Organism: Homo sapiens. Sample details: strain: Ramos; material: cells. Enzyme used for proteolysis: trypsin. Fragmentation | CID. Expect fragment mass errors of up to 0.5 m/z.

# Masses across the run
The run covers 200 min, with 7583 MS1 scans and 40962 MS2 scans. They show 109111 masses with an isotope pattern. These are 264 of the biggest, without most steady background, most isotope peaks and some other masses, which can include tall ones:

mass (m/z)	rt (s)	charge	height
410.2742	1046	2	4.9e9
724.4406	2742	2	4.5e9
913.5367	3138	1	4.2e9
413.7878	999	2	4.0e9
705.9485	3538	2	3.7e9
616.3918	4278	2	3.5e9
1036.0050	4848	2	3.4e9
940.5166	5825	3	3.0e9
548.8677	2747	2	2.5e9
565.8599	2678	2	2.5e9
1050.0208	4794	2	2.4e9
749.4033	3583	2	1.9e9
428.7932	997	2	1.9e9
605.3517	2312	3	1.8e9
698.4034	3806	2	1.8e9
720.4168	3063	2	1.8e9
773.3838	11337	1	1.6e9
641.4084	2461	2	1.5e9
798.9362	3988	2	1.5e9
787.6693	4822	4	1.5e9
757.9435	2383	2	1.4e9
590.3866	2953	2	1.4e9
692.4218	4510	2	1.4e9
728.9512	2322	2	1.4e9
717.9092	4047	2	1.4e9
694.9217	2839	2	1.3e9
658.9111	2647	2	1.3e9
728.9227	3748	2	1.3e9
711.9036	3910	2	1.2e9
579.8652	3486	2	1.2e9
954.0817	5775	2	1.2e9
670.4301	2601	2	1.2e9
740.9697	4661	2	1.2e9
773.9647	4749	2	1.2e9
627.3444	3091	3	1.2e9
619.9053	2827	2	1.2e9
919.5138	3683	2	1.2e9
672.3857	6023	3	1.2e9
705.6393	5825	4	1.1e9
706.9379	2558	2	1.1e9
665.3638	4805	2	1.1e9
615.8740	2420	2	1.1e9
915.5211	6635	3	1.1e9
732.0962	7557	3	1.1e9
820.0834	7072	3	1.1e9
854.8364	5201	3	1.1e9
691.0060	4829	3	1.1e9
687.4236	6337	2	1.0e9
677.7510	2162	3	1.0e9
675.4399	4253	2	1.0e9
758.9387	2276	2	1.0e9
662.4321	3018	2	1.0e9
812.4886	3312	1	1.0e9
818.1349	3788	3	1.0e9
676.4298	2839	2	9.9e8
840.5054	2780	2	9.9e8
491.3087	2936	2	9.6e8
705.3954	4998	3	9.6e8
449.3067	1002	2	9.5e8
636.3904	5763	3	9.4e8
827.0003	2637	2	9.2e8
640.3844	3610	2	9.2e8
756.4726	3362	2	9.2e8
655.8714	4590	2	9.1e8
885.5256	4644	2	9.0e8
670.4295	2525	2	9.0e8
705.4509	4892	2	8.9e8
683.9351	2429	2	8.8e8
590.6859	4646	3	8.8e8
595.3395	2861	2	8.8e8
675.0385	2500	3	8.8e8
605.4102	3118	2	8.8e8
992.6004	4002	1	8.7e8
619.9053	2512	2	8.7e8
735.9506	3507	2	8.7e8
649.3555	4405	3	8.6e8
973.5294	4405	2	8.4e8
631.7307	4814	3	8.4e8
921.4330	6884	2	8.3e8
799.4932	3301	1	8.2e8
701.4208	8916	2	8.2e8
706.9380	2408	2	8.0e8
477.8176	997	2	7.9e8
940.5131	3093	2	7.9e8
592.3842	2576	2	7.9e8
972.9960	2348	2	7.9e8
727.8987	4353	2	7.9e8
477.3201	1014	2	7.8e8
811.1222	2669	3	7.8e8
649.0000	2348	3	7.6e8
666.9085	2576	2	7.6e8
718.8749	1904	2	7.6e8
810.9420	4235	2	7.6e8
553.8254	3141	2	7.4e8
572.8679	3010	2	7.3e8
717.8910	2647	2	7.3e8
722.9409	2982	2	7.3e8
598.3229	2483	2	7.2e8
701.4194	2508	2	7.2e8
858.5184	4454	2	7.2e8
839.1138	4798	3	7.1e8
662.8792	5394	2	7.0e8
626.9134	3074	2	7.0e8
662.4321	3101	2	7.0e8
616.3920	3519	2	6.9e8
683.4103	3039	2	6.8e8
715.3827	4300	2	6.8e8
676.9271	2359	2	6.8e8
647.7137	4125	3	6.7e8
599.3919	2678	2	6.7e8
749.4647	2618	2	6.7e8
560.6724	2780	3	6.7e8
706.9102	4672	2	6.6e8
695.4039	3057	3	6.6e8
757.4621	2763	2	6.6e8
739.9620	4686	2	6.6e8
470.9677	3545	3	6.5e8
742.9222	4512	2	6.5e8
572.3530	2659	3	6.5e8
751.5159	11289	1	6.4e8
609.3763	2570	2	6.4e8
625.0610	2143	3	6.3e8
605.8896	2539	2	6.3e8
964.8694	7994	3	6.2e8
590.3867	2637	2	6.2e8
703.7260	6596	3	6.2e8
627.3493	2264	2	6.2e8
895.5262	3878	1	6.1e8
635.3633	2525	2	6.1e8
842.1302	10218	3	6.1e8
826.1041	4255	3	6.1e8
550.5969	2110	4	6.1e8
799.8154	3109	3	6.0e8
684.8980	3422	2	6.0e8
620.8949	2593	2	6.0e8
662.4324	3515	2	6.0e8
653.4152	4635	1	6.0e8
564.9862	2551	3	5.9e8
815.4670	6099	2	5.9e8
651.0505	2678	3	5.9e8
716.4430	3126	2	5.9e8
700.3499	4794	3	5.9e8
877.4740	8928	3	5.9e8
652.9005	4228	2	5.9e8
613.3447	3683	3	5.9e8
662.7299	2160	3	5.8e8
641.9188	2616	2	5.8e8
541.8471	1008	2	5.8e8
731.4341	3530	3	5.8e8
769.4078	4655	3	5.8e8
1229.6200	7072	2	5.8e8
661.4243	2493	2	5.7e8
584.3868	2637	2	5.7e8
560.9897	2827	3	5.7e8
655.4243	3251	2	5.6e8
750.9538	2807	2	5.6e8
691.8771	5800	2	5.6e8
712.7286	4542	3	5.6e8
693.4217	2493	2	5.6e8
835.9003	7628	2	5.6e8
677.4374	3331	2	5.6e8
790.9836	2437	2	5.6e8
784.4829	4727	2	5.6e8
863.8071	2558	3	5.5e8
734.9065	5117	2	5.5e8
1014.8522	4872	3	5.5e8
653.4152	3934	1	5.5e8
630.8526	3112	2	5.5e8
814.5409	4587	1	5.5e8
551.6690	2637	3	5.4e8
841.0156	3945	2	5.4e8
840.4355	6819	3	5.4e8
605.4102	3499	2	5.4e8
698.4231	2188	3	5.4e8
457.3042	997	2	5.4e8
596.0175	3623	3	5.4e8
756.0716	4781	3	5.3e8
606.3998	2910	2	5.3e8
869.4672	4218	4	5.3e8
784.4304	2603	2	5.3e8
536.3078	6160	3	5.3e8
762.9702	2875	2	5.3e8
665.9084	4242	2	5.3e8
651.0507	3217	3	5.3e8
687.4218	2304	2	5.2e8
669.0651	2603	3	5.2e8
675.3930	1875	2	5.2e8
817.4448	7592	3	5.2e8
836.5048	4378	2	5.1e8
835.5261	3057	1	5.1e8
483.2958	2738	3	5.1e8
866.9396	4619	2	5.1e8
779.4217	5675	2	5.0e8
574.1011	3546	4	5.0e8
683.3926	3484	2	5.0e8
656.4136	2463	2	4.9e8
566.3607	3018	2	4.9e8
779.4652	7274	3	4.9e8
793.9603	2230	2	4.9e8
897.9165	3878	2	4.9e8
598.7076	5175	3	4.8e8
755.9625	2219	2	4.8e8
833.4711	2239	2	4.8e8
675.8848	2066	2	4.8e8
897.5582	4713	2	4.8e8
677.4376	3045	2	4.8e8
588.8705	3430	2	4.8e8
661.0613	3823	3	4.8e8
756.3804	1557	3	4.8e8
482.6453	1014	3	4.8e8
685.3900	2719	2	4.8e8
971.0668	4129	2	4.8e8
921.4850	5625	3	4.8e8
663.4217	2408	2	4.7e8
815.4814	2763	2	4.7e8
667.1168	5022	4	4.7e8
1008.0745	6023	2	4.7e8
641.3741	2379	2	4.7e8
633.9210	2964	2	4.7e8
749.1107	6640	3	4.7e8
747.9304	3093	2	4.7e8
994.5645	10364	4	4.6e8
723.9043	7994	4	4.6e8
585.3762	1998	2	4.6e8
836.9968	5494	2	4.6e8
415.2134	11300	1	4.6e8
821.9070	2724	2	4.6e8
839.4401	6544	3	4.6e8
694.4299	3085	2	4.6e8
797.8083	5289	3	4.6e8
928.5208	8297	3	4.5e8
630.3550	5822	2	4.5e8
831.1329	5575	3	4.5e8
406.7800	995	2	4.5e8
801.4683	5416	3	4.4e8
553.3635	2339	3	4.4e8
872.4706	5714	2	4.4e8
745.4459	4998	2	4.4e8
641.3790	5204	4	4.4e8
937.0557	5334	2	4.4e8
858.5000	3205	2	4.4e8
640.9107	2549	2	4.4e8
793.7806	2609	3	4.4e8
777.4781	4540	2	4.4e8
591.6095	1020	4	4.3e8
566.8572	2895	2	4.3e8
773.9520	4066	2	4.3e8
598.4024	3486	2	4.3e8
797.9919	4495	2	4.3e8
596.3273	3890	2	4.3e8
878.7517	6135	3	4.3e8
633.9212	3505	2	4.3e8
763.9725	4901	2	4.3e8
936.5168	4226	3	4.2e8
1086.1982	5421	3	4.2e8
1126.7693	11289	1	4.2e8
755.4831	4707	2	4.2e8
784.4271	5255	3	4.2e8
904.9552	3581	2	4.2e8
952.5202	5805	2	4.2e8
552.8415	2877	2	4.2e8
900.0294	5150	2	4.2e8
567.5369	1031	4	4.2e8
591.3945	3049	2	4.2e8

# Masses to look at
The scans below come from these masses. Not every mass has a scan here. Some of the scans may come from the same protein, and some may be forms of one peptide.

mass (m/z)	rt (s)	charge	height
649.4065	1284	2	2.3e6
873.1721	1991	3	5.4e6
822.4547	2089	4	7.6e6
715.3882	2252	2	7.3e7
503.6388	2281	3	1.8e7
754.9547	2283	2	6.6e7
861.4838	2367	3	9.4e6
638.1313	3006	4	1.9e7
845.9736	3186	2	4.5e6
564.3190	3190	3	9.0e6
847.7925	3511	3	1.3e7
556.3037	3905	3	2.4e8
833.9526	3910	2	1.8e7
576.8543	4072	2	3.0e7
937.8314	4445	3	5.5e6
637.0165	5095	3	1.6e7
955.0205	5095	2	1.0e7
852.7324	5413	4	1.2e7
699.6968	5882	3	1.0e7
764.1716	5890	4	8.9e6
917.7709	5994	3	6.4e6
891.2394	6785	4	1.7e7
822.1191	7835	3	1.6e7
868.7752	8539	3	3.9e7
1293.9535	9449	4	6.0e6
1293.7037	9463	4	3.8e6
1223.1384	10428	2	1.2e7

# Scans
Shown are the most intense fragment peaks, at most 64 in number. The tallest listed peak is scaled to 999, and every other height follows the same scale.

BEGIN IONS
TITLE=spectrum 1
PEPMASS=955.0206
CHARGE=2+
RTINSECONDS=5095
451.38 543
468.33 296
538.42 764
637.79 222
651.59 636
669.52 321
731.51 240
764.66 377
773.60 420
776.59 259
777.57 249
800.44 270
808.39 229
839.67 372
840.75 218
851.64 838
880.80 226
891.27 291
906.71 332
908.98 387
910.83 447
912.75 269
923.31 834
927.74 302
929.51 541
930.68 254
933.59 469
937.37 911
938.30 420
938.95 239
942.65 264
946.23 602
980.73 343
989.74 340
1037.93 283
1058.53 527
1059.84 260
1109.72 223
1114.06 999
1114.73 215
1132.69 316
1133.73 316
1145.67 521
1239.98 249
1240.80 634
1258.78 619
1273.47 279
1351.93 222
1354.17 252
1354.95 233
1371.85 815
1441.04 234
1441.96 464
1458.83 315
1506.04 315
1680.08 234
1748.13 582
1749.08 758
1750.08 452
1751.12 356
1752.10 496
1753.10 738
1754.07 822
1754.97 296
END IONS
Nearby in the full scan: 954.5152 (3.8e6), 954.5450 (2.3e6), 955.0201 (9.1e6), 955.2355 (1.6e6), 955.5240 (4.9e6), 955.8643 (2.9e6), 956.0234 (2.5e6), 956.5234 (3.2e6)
Marked peaks:
mz,ion
451.38,y(1)
538.42,y(2)
651.59,y(3)
764.66,y(4)
851.64,y(5)
980.73,y(6)
1109.72,y(7)
1240.80,y(8)
1441.96,y(10)
468.33,b(1)
669.52,b(3)
800.44,b(4)
929.51,b(5)
1058.53,b(6)
1145.67,b(7)
1258.78,b(8)
1371.85,b(9)
1458.83,b(10)
946.23,precursor-H2O^2
930.68,b(5) isotope
Top hit: [+304.2071]-YSNMEESLLSK[+304.2071] (confidence 0.99)
From: Phosphatidylinositol 4-kinase alpha (PI4KA, P42356)

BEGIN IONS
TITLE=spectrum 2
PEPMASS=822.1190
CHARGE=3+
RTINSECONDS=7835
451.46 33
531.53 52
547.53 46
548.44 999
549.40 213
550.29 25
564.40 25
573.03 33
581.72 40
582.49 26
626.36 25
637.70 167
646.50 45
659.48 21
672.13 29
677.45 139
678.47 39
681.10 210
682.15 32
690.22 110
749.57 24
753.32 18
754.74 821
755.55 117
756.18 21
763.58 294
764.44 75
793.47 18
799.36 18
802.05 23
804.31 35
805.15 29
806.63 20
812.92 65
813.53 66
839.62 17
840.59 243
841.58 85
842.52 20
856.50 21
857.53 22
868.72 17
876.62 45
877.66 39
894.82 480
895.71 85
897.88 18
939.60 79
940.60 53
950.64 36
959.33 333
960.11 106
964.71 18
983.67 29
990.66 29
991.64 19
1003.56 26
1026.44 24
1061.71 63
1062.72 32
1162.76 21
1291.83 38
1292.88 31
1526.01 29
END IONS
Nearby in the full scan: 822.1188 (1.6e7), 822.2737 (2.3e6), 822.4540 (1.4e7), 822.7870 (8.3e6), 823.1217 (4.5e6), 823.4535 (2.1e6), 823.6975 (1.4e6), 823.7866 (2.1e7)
Marked peaks:
mz,ion
451.46,y(1)
548.44,y(2)
677.45,y(3)
840.59,y(4)
939.60,y(5)
876.62,b(5)
990.66,b(6)
1061.71,b(7)
1162.76,b(8)
1291.83,b(9)
690.22,b(10)^2
1526.01,b(11)
812.92,b(12)^2
894.82,b(13)^2
959.33,b(14)^2
659.48,y(3)-H2O
573.03,b(8)-H2O^2
637.70,b(9)-H2O^2
681.10,b(10)-H2O^2
754.74,b(11)-H2O^2
763.58,b(4) or b(11)^2
549.40,y(2) isotope
678.47,y(3) isotope
841.58,y(4) isotope
940.60,y(5) isotope
991.64,b(6) isotope
1062.72,b(7) isotope
1292.88,b(9) isotope
Top hit: [+304.2071]-EVMVLNATESFVYEPK[+304.2071] (confidence 0.99)
From: Gamma-interferon-inducible protein 16 (IFI16, Q16666)

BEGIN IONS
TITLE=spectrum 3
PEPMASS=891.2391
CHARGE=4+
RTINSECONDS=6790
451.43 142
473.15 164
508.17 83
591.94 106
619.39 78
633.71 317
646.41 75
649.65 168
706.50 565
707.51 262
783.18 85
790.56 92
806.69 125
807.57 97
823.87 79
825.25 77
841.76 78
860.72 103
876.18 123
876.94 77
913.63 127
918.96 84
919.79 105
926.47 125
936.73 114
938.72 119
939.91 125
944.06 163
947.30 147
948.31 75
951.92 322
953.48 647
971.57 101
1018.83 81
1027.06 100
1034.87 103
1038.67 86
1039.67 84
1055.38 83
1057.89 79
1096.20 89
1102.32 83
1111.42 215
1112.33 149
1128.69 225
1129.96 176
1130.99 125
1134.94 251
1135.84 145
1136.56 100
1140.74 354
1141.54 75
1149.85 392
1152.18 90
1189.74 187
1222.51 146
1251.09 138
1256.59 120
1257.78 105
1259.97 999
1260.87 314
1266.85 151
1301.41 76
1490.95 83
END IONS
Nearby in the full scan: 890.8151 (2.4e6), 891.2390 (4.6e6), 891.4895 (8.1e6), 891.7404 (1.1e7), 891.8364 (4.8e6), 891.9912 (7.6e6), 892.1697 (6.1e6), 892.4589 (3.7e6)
Marked peaks:
mz,ion
451.43,y(1)
706.50,y(4)
646.41,b(3)
1128.69,b(8)
633.71,b(9)^2
860.72,b(13)^2
1038.67,b(16)^2
790.56,y(5)-NH3
926.47,b(6)-H2O or y(6)-H2O
707.51,y(4) isotope
Top hit: [+304.2071]-NLNLNAALHPDEINIEILNDSHTPGTK[+304.2071] (confidence 0.90)
From: Ubiquitin carboxyl-terminal hydrolase 16 (USP16, Q9Y5T5)

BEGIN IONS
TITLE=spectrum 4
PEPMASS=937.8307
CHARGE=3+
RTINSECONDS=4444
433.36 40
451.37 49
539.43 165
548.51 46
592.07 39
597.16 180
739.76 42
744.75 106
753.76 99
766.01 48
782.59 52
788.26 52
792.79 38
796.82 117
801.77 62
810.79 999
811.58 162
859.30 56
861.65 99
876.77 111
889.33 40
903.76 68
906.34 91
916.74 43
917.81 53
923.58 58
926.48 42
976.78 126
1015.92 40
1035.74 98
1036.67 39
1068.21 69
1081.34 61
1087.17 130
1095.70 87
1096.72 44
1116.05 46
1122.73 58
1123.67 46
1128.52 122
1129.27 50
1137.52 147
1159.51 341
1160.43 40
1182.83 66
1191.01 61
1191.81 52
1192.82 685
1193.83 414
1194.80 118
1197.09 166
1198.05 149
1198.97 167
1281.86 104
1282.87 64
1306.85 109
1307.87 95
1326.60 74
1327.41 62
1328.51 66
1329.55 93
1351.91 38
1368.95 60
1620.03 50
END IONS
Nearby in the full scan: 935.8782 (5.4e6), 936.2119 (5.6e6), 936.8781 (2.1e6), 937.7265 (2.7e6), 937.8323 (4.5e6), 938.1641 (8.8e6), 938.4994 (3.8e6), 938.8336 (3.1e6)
Marked peaks:
mz,ion
539.43,y(5)
782.59,y(8)
1095.70,y(11)
548.51,y(11)^2
1192.82,y(12)
597.16,y(12)^2
1306.85,y(13)
766.01,y(15)^2
889.33,y(17)^2
1035.74,b(8)
1182.83,b(9)
1281.86,b(10)
1368.95,b(11)
753.76,b(12)^2
1620.03,b(13)
810.79,b(13)^2
859.30,b(14)^2
1015.92,b(17)^2
1137.52,b(20)^2
744.75,b(12)-H2O^2
1128.52,b(20)-H2O^2 or b(20)-NH3^2
1036.67,b(8) isotope
1096.72,y(11) isotope
1193.83,y(12) isotope
1282.87,b(10) isotope
1307.87,y(13) isotope
Top hit: [+304.2071]-GSISSGLEFVSHNPPSEAATPPVAR (confidence 0.90)
From: Ataxin-2 (ATXN2, Q99700)

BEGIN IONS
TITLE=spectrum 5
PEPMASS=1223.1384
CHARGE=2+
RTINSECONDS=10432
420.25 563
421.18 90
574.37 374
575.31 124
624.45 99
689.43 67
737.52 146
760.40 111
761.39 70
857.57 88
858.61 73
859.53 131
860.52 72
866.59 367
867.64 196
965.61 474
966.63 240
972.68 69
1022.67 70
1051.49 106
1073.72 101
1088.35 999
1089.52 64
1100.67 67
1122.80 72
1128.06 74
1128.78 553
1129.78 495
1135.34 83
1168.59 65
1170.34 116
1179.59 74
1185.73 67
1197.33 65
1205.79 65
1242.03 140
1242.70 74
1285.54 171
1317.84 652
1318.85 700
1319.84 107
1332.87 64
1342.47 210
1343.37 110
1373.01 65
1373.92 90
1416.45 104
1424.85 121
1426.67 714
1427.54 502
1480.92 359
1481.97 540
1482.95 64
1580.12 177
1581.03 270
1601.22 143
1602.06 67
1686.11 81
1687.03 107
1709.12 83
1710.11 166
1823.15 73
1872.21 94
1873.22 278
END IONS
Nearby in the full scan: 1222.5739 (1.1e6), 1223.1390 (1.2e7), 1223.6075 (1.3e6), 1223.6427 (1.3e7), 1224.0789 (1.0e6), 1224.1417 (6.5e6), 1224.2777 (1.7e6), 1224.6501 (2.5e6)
Marked peaks:
mz,ion
574.37,y(5)
689.43,y(6)
760.40,y(7)
859.53,y(8)
972.68,y(9)
1073.72,y(10)
1317.84,y(12)
1480.92,y(13)
1580.12,y(14)
1709.12,y(15)
420.25,b(1)
624.45,b(3)
737.52,b(4)
866.59,b(5)
965.61,b(6)
1128.78,b(7)
1373.01,b(9)
1686.11,b(12)
1872.21,b(14)
1100.67,a(7)
421.18,b(1) isotope
575.31,y(5) isotope
761.39,y(7) isotope
860.52,y(8) isotope
867.64,b(5) isotope
966.63,b(6) isotope
1129.78,b(7) isotope
Top hit: [+304.2071]-N[+0.9840]GFLEVYPFTLVADVNADR (confidence 0.98)
From: Gamma-interferon-inducible protein 16 (IFI16, Q16666)

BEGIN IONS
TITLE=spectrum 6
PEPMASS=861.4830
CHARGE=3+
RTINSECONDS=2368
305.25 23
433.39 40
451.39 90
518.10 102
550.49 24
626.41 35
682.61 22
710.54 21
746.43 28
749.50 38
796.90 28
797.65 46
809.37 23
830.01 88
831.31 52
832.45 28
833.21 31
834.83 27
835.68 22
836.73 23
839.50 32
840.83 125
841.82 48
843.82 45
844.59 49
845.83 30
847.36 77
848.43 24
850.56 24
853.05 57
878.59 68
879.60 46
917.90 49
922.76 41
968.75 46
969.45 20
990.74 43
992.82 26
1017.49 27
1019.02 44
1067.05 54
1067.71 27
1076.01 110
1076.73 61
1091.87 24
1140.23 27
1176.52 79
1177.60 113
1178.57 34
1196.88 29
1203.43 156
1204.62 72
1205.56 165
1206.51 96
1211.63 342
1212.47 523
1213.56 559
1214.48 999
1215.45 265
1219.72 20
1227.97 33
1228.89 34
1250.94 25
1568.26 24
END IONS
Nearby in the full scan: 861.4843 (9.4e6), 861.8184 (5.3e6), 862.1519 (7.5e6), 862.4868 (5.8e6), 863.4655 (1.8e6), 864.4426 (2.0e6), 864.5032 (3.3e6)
Marked peaks:
mz,ion
451.39,y(1)
550.49,y(2)
878.59,y(5)
518.10,y(6)^2
682.61,y(9)^2
746.43,y(10)^2
796.90,y(11)^2
1076.01,y(17)^2
749.50,b(4)
990.74,b(7)
1219.72,b(9)
853.05,b(13)^2
879.60,y(5) isotope
Top hit: [+304.2071]-QNTTLGATQLSERPAC[+57.0215]VK[+304.2071] (confidence 0.90)
From: Phosphatidylinositol 4-kinase alpha (PI4KA, P42356)

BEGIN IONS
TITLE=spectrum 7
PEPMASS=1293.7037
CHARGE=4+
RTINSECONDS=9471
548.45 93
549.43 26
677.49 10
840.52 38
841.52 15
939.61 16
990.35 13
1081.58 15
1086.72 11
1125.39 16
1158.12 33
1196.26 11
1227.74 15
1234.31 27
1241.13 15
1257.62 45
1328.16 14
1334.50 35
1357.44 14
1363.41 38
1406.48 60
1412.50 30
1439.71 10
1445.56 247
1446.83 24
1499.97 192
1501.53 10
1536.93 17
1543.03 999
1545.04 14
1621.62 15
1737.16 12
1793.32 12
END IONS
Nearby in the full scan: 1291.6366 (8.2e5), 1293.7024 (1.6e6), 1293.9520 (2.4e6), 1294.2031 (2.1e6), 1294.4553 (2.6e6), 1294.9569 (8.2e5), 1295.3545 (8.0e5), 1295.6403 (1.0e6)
Marked peaks:
mz,ion
548.45,y(2)
840.52,y(4)
1234.31,b(17)^2
1445.56,y(20)-H2O^2
549.43,y(2) isotope
841.52,y(4) isotope
Top hit: [+304.2071]-LK[+304.2071]TEPEEVSIEDSAQSDLK[+304.2071]EVMVLNATESFVYEPK[+304.2071] (confidence 0.90)
From: Gamma-interferon-inducible protein 16 (IFI16, Q16666)

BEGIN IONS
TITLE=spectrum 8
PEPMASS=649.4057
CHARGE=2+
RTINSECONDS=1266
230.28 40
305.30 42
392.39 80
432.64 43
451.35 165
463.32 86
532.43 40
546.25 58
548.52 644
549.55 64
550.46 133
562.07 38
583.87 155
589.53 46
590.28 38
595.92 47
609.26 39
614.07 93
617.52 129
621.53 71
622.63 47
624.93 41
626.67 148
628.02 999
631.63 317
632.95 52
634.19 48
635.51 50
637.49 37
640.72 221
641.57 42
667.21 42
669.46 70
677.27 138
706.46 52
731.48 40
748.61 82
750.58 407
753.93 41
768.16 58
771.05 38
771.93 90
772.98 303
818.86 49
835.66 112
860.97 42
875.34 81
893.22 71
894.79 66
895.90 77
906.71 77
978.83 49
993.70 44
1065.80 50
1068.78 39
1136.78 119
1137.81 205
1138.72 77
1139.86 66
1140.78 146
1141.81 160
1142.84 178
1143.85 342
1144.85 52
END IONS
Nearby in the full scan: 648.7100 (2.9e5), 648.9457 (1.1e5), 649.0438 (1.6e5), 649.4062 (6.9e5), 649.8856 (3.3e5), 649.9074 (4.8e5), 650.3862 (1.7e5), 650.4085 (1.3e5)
Marked peaks:
mz,ion
451.35,y(1)
548.52,y(2)
748.61,y(4)
835.66,y(5)
906.71,y(6)
392.39,b(1)
463.32,b(2)
550.46,b(3)
750.58,b(5)
532.43,b(3)-H2O
621.53,a(4)
631.63,y(3)-H2O or b(4)-H2O
640.72,precursor-H2O^2
549.55,y(2) isotope
Top hit: [+304.2071]-SASVTPK[+304.2071] (confidence 0.50)
From: Gamma-interferon-inducible protein 16 (IFI16, Q16666), if the peptide is right

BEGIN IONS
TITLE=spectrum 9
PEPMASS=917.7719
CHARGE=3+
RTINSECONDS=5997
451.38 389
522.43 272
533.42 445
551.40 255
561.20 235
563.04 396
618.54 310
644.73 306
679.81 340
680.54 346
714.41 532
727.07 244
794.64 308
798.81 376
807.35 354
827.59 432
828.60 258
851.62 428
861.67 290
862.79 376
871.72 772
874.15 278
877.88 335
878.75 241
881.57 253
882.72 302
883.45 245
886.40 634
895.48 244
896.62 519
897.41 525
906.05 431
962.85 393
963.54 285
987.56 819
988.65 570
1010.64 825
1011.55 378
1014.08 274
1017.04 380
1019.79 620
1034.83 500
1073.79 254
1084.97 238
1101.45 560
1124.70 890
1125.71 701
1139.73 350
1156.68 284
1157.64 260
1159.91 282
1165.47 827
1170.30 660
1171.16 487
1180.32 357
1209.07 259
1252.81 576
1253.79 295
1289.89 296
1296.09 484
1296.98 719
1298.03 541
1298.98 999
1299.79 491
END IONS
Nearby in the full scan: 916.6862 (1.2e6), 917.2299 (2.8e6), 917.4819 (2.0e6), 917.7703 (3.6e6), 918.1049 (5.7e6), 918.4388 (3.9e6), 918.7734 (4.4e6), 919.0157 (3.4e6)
Marked peaks:
mz,ion
551.40,y(4)
714.41,y(5)
827.59,y(6)
987.56,y(7)
1124.70,y(8)
1252.81,y(9)
727.07,y(11)^2
807.35,y(12)^2
871.72,y(13)^2
1159.91,y(18)^2
533.42,b(2)
680.54,b(3)
794.64,b(4)
895.48,b(5)
1010.64,b(6)
1139.73,b(7)
1019.79,b(14)^2
1165.47,b(16)^2
874.15,b(12)-H2O^2
828.60,y(6) isotope
988.65,y(7) isotope
1011.55,b(6) isotope
1125.71,y(8) isotope
1253.79,y(9) isotope
Top hit: [+304.2071]-EVFNTDEC[+57.0215]SIQHC[+57.0215]LYQFTR (confidence 0.99)
From: Ubiquitin carboxyl-terminal hydrolase 16 (USP16, Q9Y5T5)

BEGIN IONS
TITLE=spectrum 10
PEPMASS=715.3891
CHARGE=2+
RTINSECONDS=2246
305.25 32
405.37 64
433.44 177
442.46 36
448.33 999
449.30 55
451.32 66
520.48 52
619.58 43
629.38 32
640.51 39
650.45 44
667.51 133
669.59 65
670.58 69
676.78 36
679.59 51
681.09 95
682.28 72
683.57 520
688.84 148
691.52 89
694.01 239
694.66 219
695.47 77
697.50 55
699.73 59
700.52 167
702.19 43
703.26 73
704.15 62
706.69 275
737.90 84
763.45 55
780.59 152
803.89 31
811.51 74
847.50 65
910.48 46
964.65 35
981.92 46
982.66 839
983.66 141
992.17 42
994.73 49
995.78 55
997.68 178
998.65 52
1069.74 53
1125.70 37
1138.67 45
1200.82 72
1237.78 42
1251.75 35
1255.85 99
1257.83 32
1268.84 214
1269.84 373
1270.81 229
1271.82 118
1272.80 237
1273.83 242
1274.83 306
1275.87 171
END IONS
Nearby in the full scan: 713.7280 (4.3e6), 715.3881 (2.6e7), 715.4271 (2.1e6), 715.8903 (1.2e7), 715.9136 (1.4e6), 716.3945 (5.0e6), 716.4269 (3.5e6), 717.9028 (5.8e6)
Marked peaks:
mz,ion
448.33,y(4)
997.68,y(9)
433.44,b(1)
520.48,b(2)
667.51,b(3)
780.59,b(4)
982.66,b(6)
1069.74,b(7)
1255.85,b(9)
964.65,b(6)-H2O
1138.67,b(8)-H2O
1237.78,b(9)-H2O
405.37,a(1)
706.69,precursor-H2O^2
449.30,y(4) isotope
983.66,b(6) isotope
998.65,y(9) isotope
Top hit: [+304.2071]-QSFLSDSSVR (confidence 0.99)
From: NACHT, LRR and PYD domains-containing protein 7 (NLRP7, Q8WX94)

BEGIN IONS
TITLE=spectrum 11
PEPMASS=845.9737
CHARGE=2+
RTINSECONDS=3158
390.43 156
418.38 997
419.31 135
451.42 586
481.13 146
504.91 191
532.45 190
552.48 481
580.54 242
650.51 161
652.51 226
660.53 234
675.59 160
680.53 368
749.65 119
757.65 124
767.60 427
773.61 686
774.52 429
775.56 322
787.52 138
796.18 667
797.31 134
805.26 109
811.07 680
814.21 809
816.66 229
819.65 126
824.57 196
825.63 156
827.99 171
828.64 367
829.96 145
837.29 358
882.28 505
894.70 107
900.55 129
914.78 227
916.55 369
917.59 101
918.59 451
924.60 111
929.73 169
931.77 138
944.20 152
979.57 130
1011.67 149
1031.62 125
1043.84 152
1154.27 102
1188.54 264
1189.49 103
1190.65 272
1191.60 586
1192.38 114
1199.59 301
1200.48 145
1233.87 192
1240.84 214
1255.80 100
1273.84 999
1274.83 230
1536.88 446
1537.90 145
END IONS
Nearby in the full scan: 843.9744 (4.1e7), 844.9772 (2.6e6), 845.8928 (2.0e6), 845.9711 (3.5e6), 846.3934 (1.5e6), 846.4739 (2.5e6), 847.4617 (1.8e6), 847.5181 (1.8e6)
Marked peaks:
mz,ion
451.42,y(1)
552.48,y(2)
680.53,y(3)
767.60,y(4)
918.59,y(5)
1031.62,y(6)
580.54,y(7)^2
1273.84,y(8)
418.38,b(1)
532.45,b(2)
660.53,b(3)
773.61,b(4)
924.60,b(5)
1011.67,b(6)
1240.84,b(8)
900.55,y(5)-H2O
390.43,a(1)
837.29,precursor-H2O^2
419.31,b(1) isotope
774.52,b(4) isotope
1274.83,y(8) isotope
Top hit: [+304.2071]-INQLC[+47.9847]SQTK[+304.2071] (confidence 0.90)
From: Gamma-interferon-inducible protein 16 (IFI16, Q16666)

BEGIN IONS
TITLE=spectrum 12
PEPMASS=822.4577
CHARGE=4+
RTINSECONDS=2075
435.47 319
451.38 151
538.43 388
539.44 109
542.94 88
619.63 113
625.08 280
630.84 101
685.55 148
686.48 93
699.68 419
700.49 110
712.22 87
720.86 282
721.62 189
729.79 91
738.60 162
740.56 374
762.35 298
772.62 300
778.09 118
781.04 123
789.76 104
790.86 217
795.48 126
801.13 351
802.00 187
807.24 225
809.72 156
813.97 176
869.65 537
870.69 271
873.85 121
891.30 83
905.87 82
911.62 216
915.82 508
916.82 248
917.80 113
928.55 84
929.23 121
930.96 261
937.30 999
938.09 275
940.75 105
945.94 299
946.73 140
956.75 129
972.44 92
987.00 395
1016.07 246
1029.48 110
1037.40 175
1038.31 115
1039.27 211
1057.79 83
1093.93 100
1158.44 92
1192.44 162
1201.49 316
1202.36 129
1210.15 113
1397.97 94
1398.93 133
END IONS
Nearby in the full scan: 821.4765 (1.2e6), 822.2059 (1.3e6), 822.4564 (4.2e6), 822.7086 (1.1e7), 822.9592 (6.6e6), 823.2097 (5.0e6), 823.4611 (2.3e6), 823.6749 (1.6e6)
Marked peaks:
mz,ion
451.38,y(1)
538.43,y(2)
685.55,y(3)
772.62,y(4)
869.65,y(5)
435.47,y(5)^2
956.75,y(6)
1057.79,y(7)
1397.97,y(10)
699.68,y(10)^2
915.82,y(11)^2
972.44,y(12)^2
1029.48,y(13)^2
1093.93,y(14)^2
873.85,y(15)^3
930.96,y(17)^3
987.00,y(19)^3
945.94,b(12)^2
778.09,b(16)^3
729.79,b(11)^2 or y(14)^3
539.44,y(2) isotope
870.69,y(5) isotope
Top hit: QNSPAGNK[+304.2071]ENIK[+304.2071]PNETSPSFSK[+304.2071] (confidence 0.99)
From: Ataxin-2 (ATXN2, Q99700)

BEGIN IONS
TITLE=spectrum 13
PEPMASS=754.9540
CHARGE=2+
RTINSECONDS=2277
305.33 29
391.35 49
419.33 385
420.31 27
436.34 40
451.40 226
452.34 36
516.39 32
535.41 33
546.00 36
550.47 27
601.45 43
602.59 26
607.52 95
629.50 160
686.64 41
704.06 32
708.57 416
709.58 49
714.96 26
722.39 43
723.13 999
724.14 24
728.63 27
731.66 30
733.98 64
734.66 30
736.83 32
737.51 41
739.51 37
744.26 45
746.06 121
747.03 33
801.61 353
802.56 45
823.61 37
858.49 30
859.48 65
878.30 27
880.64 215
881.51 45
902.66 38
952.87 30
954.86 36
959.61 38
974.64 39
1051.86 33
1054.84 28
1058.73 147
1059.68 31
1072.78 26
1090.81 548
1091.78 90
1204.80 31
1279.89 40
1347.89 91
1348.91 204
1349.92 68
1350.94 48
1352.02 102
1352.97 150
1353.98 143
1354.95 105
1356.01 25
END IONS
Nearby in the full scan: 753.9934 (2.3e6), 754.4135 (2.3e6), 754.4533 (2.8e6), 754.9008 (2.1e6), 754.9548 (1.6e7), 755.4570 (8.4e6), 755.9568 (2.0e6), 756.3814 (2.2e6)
Marked peaks:
mz,ion
451.40,y(1)
550.47,y(2)
607.52,y(3)
708.57,y(4)
823.61,y(5)
880.64,y(6)
1090.81,y(8)
546.00,y(8)^2
419.33,b(1)
516.39,b(2)
629.50,b(3)
686.64,b(4)
801.61,b(5)
902.66,b(6)
959.61,b(7)
1058.73,b(8)
1072.78,y(8)-H2O
391.35,a(1)
601.45,a(3)
746.06,precursor-H2O^2
420.31,b(1) isotope
452.34,y(1) isotope
709.58,y(4) isotope
802.56,b(5) isotope
881.51,y(6) isotope
1059.68,b(8) isotope
1091.78,y(8) isotope
Top hit: [+304.2071]-NPIGDTGVK[+304.2071] (confidence 0.99)
From: NACHT, LRR and PYD domains-containing protein 7 (NLRP7, Q8WX94)

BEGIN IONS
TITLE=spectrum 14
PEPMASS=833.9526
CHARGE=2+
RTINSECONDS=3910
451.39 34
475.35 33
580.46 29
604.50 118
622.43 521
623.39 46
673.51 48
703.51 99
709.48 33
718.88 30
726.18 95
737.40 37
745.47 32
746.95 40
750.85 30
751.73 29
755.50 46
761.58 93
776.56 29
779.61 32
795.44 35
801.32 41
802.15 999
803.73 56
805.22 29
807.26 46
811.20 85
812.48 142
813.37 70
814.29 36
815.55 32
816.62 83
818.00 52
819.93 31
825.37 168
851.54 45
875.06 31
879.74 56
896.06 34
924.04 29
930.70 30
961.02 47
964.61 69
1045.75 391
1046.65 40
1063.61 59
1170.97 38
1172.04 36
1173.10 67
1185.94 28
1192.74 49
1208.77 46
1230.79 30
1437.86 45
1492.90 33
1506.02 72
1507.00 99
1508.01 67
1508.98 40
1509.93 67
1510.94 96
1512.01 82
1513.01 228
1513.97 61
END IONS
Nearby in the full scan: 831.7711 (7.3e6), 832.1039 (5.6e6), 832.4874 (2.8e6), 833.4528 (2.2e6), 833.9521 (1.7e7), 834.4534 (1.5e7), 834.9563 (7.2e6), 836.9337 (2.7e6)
Marked peaks:
mz,ion
622.43,y(4)
737.40,y(5)
851.54,y(6)
964.61,y(7)
1063.61,y(8)
1192.74,y(9)
475.35,b(2)
604.50,b(3)
703.51,b(4)
816.62,b(5)
930.70,b(6)
1045.75,b(7)
1208.77,b(8)
1492.90,b(10)
825.37,precursor-H2O^2
623.39,y(4) isotope
Top hit: [+304.2071]-GLEVINDYHFR (confidence 0.99)
From: Gamma-interferon-inducible protein 16 (IFI16, Q16666) (or a close relative)

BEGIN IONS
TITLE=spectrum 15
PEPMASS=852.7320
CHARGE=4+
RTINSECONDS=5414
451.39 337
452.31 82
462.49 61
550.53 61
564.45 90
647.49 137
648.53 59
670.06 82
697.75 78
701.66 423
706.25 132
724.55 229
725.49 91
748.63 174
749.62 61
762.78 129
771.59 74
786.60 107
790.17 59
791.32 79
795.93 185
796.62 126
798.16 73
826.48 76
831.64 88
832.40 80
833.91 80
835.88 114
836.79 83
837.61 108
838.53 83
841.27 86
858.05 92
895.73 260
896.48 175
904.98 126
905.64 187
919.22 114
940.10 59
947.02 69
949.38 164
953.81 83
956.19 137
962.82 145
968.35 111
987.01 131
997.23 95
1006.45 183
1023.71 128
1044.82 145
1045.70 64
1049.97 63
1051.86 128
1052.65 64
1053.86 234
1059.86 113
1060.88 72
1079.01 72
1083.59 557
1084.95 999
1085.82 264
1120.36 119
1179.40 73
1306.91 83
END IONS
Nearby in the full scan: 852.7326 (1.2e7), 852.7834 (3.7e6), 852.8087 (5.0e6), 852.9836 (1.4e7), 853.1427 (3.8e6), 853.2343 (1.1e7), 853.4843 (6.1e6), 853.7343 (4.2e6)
Marked peaks:
mz,ion
451.39,y(1)
564.45,y(2)
724.55,y(3)
837.61,y(4)
1023.71,y(5)
1306.91,y(8)
1049.97,y(12)^2
997.23,y(17)^3
462.49,b(3)^2
835.88,b(9)^2
1051.86,b(10)^2
701.66,b(10)^3
858.05,b(14)^3
905.64,b(3)-H2O
826.48,b(9)-H2O^2
895.73,a(3) or b(15)^3
452.31,y(1) isotope
725.49,y(3) isotope
Top hit: [+304.2071]-DK[+304.2071]AEEETEEK[+304.2071]PSVWLC[+57.0215]LK[+304.2071] (confidence 0.99)
From: Ubiquitin carboxyl-terminal hydrolase 16 (USP16, Q9Y5T5)

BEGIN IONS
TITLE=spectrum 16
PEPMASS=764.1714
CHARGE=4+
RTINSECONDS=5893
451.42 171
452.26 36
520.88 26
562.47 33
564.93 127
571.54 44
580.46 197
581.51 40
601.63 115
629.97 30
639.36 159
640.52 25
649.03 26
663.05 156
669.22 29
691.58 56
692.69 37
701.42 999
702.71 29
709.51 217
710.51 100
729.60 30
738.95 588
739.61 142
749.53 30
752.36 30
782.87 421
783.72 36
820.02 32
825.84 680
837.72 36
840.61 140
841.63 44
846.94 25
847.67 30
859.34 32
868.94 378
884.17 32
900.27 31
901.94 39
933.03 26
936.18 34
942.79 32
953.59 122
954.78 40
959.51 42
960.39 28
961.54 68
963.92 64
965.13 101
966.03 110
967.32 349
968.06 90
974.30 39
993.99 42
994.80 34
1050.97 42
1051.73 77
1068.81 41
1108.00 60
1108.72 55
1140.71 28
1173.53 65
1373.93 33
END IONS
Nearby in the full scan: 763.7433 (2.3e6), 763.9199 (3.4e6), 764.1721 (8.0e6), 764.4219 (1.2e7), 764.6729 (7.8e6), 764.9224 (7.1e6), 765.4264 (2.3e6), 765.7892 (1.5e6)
Marked peaks:
mz,ion
451.42,y(1)
580.46,y(2)
709.51,y(3)
840.61,y(4)
953.59,y(5)
564.93,b(6)^2
837.72,b(8)^2
601.63,b(9)^3
639.36,b(10)^3
663.05,b(11)^3
701.42,b(12)^3
782.87,b(14)^3
825.84,b(15)^3
868.94,b(16)^3
562.47,y(2)-H2O
452.26,y(1) isotope
581.51,y(2) isotope
710.51,y(3) isotope
841.63,y(4) isotope
954.78,y(5) isotope
Top hit: [+304.2071]-MREEYDK[+304.2071]IQIADLMEEK[+304.2071] (confidence 0.99)
From: Gamma-interferon-inducible protein 16 (IFI16, Q16666)

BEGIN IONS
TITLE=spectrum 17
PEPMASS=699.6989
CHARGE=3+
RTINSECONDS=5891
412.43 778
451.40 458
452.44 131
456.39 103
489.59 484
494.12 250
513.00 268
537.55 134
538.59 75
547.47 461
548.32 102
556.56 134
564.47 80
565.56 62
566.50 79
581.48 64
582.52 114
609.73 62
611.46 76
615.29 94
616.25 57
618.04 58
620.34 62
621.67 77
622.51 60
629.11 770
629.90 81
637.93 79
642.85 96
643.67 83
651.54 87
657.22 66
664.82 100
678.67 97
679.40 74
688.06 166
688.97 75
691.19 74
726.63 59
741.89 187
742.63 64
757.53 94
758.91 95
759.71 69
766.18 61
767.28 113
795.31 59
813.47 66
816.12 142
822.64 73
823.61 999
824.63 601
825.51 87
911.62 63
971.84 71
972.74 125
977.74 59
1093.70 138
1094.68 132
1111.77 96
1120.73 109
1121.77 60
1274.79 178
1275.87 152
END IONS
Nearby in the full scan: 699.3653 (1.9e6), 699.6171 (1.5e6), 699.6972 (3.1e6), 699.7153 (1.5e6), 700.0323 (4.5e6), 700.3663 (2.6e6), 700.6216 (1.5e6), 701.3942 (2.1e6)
Marked peaks:
mz,ion
451.40,y(1)
611.46,y(2)
726.63,y(3)
412.43,y(4)^2
494.12,y(5)^2
767.28,y(10)^2
911.62,b(5)
513.00,b(6)^2
1111.77,b(7)
556.56,b(7)^2
1274.79,b(8)
637.93,b(8)^2
1093.70,b(7)-H2O
629.11,b(8)-H2O^2
537.55,y(6)^2 or a(2)
547.47,b(7)-H2O^2 or b(2)-H2O
823.61,y(4) or y(11)^2
1275.87,b(8) isotope
Top hit: [+304.2071]-FLC[+57.0215]EGLSYPDC[+57.0215]K[+304.2071] (confidence 0.99)
From: NACHT, LRR and PYD domains-containing protein 7 (NLRP7, Q8WX94)

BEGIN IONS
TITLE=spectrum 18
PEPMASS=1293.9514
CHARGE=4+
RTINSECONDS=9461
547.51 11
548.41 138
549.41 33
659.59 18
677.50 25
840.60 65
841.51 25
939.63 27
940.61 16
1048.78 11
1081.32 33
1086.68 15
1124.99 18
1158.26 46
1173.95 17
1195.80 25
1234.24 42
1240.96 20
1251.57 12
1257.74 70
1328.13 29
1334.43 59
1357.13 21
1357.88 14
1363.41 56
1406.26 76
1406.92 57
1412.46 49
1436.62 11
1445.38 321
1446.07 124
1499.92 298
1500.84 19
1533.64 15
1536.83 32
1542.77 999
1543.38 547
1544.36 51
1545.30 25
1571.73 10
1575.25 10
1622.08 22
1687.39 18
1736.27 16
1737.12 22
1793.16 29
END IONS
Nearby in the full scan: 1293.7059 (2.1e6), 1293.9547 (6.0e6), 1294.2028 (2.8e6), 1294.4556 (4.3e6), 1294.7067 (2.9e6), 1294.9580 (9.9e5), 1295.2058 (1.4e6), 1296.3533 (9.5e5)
Marked peaks:
mz,ion
548.41,y(2)
677.50,y(3)
840.60,y(4)
939.63,y(5)
1086.68,y(6)
1622.08,b(9)
1158.26,b(23)^3
1793.16,b(24)^2
1195.80,b(24)^3
1363.41,b(29)^3
1445.38,b(31)^3
1499.92,b(32)^3
1542.77,b(33)^3
549.41,y(2) isotope
841.51,y(4) isotope
940.61,y(5) isotope
Top hit: [+304.2071]-LK[+304.2071]TEPEEVSIEDSAQ[+0.9840]SDLK[+304.2071]EVMVLNATESFVYEPK[+304.2071] (confidence 0.35); or [+304.2071]-LK[+304.2071]TEPEEVSIEDSAQSDLK[+304.2071]EVMVLN[+0.9840]ATESFVYEPK[+304.2071] (confidence 0.20)
Positional isomers that this scan does not fully resolve.
From: Gamma-interferon-inducible protein 16 (IFI16, Q16666), if the peptide is right

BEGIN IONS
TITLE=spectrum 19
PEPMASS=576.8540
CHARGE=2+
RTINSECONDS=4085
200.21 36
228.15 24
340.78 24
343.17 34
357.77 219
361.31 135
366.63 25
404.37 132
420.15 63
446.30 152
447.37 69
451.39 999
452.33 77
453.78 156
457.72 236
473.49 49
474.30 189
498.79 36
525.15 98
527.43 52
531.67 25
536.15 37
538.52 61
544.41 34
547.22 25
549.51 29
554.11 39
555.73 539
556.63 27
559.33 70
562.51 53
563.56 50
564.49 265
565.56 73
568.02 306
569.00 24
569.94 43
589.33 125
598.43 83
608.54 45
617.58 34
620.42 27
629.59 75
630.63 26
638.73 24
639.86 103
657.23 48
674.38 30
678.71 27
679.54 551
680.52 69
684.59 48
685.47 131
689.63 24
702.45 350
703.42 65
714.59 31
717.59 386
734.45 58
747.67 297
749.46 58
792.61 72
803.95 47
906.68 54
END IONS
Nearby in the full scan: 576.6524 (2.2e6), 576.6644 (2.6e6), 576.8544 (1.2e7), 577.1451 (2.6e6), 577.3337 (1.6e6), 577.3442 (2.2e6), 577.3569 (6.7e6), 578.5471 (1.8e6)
Marked peaks:
mz,ion
451.39,y(1)
564.49,y(2)
679.54,y(3)
792.61,y(4)
906.68,y(5)
453.78,y(5)^2
527.43,y(6)^2
361.31,b(3)
474.30,b(4)
589.33,b(5)
702.45,b(6)
343.17,b(3)-H2O
685.47,b(6)-NH3
446.30,a(4)
568.02,precursor-H2O^2
452.33,y(1) isotope
565.56,y(2) isotope
680.52,y(3) isotope
703.42,b(6) isotope
Top hit: VFNIDLK[+304.2071] (confidence 0.99)
From: Gamma-interferon-inducible protein 16 (IFI16, Q16666)

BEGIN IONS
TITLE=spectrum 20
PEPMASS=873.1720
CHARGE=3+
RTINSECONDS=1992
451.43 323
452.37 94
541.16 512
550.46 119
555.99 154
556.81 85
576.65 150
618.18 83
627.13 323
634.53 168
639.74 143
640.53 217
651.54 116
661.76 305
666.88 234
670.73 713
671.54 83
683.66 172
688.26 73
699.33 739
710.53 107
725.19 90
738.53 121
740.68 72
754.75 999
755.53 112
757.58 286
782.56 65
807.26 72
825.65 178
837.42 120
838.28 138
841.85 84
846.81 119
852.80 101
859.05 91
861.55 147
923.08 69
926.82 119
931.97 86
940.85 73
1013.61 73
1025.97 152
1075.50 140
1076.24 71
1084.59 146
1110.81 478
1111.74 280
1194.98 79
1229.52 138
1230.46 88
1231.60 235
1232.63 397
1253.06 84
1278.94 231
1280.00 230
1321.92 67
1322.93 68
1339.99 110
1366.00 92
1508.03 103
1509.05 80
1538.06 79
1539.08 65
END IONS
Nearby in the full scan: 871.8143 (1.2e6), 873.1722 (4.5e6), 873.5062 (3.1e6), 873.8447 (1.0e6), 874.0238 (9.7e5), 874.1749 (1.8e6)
Marked peaks:
mz,ion
451.43,y(1)
550.46,y(2)
651.54,y(3)
738.53,y(4)
825.65,y(5)
926.82,y(6)
1013.61,y(7)
1110.81,y(8)
555.99,y(8)^2
1278.94,y(10)
1366.00,y(11)
683.66,y(11)^2
1538.06,y(13)
541.16,b(4)^2
576.65,b(5)^2
1253.06,b(6)
627.13,b(6)^2
1339.99,b(7)
670.73,b(7)^2
1508.03,b(9)
754.75,b(9)^2
846.81,b(11)^2
940.85,b(13)^2
634.53,y(3)-NH3
725.19,y(12)-H2O^2
1321.92,b(7)-H2O
1322.93,b(7)-NH3
452.37,y(1) isotope
1111.74,y(8) isotope
1280.00,y(10) isotope
1509.05,b(9) isotope
1539.08,y(13) isotope
Top hit: [+304.2071]-K[+304.2071]EVDATSPAPSTSSTVK[+304.2071] (confidence 0.99)
From: Gamma-interferon-inducible protein 16 (IFI16, Q16666)

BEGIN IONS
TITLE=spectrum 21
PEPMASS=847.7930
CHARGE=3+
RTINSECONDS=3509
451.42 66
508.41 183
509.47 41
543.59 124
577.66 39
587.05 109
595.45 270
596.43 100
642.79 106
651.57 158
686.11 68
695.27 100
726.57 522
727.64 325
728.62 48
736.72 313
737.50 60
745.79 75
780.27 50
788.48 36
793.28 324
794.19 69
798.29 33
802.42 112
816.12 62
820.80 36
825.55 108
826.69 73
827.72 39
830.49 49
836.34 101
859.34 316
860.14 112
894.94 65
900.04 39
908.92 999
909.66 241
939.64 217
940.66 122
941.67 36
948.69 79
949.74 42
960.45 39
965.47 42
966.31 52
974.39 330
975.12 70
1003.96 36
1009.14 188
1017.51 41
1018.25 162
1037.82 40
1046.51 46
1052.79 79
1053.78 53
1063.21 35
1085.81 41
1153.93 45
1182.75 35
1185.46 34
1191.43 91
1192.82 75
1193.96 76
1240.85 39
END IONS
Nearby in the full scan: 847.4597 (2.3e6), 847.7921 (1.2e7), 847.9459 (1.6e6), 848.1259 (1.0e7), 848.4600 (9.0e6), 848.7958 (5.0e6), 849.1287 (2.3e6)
Marked peaks:
mz,ion
451.42,y(1)
508.41,y(2)
595.45,y(3)
726.57,y(4)
825.55,y(5)
939.64,y(6)
1052.79,y(7)
1240.85,y(9)
948.69,b(6)
543.59,b(7)^2
587.05,b(8)^2
651.57,b(9)^2
695.27,b(10)^2
859.34,b(13)^2
908.92,b(14)^2
974.39,b(15)^2
736.72,b(11)-H2O^2
509.47,y(2) isotope
596.43,y(3) isotope
826.69,y(5) isotope
940.66,y(6) isotope
949.74,b(6) isotope
1053.78,y(7) isotope
Top hit: [+304.2071]-ISVTNEHSESTLNVMSGK[+304.2071] (confidence 0.99)
From: Phosphatidylinositol 4-kinase alpha (PI4KA, P42356)

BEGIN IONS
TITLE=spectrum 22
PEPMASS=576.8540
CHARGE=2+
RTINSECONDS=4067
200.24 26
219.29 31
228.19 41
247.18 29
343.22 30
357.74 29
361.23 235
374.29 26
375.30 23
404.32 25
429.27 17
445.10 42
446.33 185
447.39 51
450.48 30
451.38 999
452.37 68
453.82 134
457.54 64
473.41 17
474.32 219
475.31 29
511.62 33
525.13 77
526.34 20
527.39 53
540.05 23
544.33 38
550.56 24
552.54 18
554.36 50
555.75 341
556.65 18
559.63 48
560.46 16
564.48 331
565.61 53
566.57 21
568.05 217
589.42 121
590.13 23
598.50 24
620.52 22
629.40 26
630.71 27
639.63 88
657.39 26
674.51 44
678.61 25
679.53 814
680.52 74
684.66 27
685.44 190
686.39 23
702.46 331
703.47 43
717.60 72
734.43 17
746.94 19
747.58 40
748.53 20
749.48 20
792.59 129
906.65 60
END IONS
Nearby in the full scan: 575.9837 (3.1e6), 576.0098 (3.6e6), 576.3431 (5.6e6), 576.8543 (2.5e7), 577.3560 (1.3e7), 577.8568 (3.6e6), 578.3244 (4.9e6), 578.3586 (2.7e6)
The same precursor as scan 19 and at about the same time. Recurring here: scan 19's b(6), y(1), y(2), y(3), y(4), y(5), y(5)^2 and y(6)^2.
Marked peaks:
mz,ion
451.38,y(1)
564.48,y(2)
679.53,y(3)
792.59,y(4)
906.65,y(5)
453.82,y(5)^2
527.39,y(6)^2
247.18,b(2)
361.23,b(3)
474.32,b(4)
589.42,b(5)
702.46,b(6)
343.22,b(3)-H2O
685.44,b(6)-NH3
219.29,a(2)
446.33,a(4)
568.05,precursor-H2O^2
452.37,y(1) isotope
475.31,b(4) isotope
565.61,y(2) isotope
680.52,y(3) isotope
686.39,b(6)-NH3 isotope
703.47,b(6) isotope
Top hit: VFNIDLK[+304.2071] (confidence 0.99)
From: Gamma-interferon-inducible protein 16 (IFI16, Q16666)

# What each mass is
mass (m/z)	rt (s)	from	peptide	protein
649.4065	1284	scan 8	[+304.2071]-SASVTPK[+304.2071] (only a guess)	IFI16, if the peptide is right
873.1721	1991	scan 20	[+304.2071]-K[+304.2071]EVDATSPAPSTSSTVK[+304.2071]	IFI16
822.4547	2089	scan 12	QNSPAGNK[+304.2071]ENIK[+304.2071]PNETSPSFSK[+304.2071]	ATXN2
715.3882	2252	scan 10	[+304.2071]-QSFLSDSSVR	NLRP7
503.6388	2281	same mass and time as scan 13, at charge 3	[+304.2071]-NPIGDTGVK[+304.2071]	NLRP7
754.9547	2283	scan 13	[+304.2071]-NPIGDTGVK[+304.2071]	NLRP7
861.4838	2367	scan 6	[+304.2071]-QNTTLGATQLSERPAC[+57.0215]VK[+304.2071]	PI4KA
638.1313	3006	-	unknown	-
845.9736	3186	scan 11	[+304.2071]-INQLC[+47.9847]SQTK[+304.2071]	IFI16
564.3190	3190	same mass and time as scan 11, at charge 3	[+304.2071]-INQLC[+47.9847]SQTK[+304.2071]	IFI16
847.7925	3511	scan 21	[+304.2071]-ISVTNEHSESTLNVMSGK[+304.2071]	PI4KA
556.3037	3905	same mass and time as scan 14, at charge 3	[+304.2071]-GLEVINDYHFR	IFI16 (or a close relative)
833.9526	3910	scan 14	[+304.2071]-GLEVINDYHFR	IFI16 (or a close relative)
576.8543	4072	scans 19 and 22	VFNIDLK[+304.2071]	IFI16
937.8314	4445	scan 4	[+304.2071]-GSISSGLEFVSHNPPSEAATPPVAR	ATXN2
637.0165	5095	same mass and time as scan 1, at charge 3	[+304.2071]-YSNMEESLLSK[+304.2071]	PI4KA
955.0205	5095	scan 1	[+304.2071]-YSNMEESLLSK[+304.2071]	PI4KA
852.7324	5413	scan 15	[+304.2071]-DK[+304.2071]AEEETEEK[+304.2071]PSVWLC[+57.0215]LK[+304.2071]	USP16
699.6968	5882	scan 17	[+304.2071]-FLC[+57.0215]EGLSYPDC[+57.0215]K[+304.2071]	NLRP7
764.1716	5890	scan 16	[+304.2071]-MREEYDK[+304.2071]IQIADLMEEK[+304.2071]	IFI16
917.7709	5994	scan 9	[+304.2071]-EVFNTDEC[+57.0215]SIQHC[+57.0215]LYQFTR	USP16
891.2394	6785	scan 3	[+304.2071]-NLNLNAALHPDEINIEILNDSHTPGTK[+304.2071]	USP16
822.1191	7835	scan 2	[+304.2071]-EVMVLNATESFVYEPK[+304.2071]	IFI16
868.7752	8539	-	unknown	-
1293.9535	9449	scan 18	[+304.2071]-LK[+304.2071]TEPEEVSIEDSAQ[+0.9840]SDLK[+304.2071]EVMVLNATESFVYEPK[+304.2071] (only a guess)	IFI16, if the peptide is right
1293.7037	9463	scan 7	[+304.2071]-LK[+304.2071]TEPEEVSIEDSAQSDLK[+304.2071]EVMVLNATESFVYEPK[+304.2071]	IFI16
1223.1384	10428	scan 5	[+304.2071]-N[+0.9840]GFLEVYPFTLVADVNADR	IFI16

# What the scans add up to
- Scans 1, 6 and 21: 3 peptides of Phosphatidylinositol 4-kinase alpha (PI4KA, P42356). These scans cover residues 197-207, 538-555 and 1116-1133 of its 2102 residues.
- Scans 2, 5, 7, 11, 14, 16, 19, 20 and 22: 8 peptides of Gamma-interferon-inducible protein 16 (IFI16, Q16666). These scans cover residues 13-23, 39-55, 100-116, 560-594, 615-621, 639-657 and 675-683 of its 785 residues. 1 of the peptides could also come from a close relative. Scans 8 and 18 may belong here too.
- Scans 3, 9 and 15: 3 peptides of Ubiquitin carboxyl-terminal hydrolase 16 (USP16, Q9Y5T5). These scans cover residues 59-76, 578-604 and 624-642 of its 823 residues.
- Scans 4 and 12: 2 peptides of Ataxin-2 (ATXN2, Q99700). These scans cover residues 641-665 and 756-777 of its 1313 residues.
- Scans 10, 13 and 17: 3 peptides of NACHT, LRR and PYD domains-containing protein 7 (NLRP7, Q8WX94). These scans cover residues 684-693 and 856-876 of its 980 residues.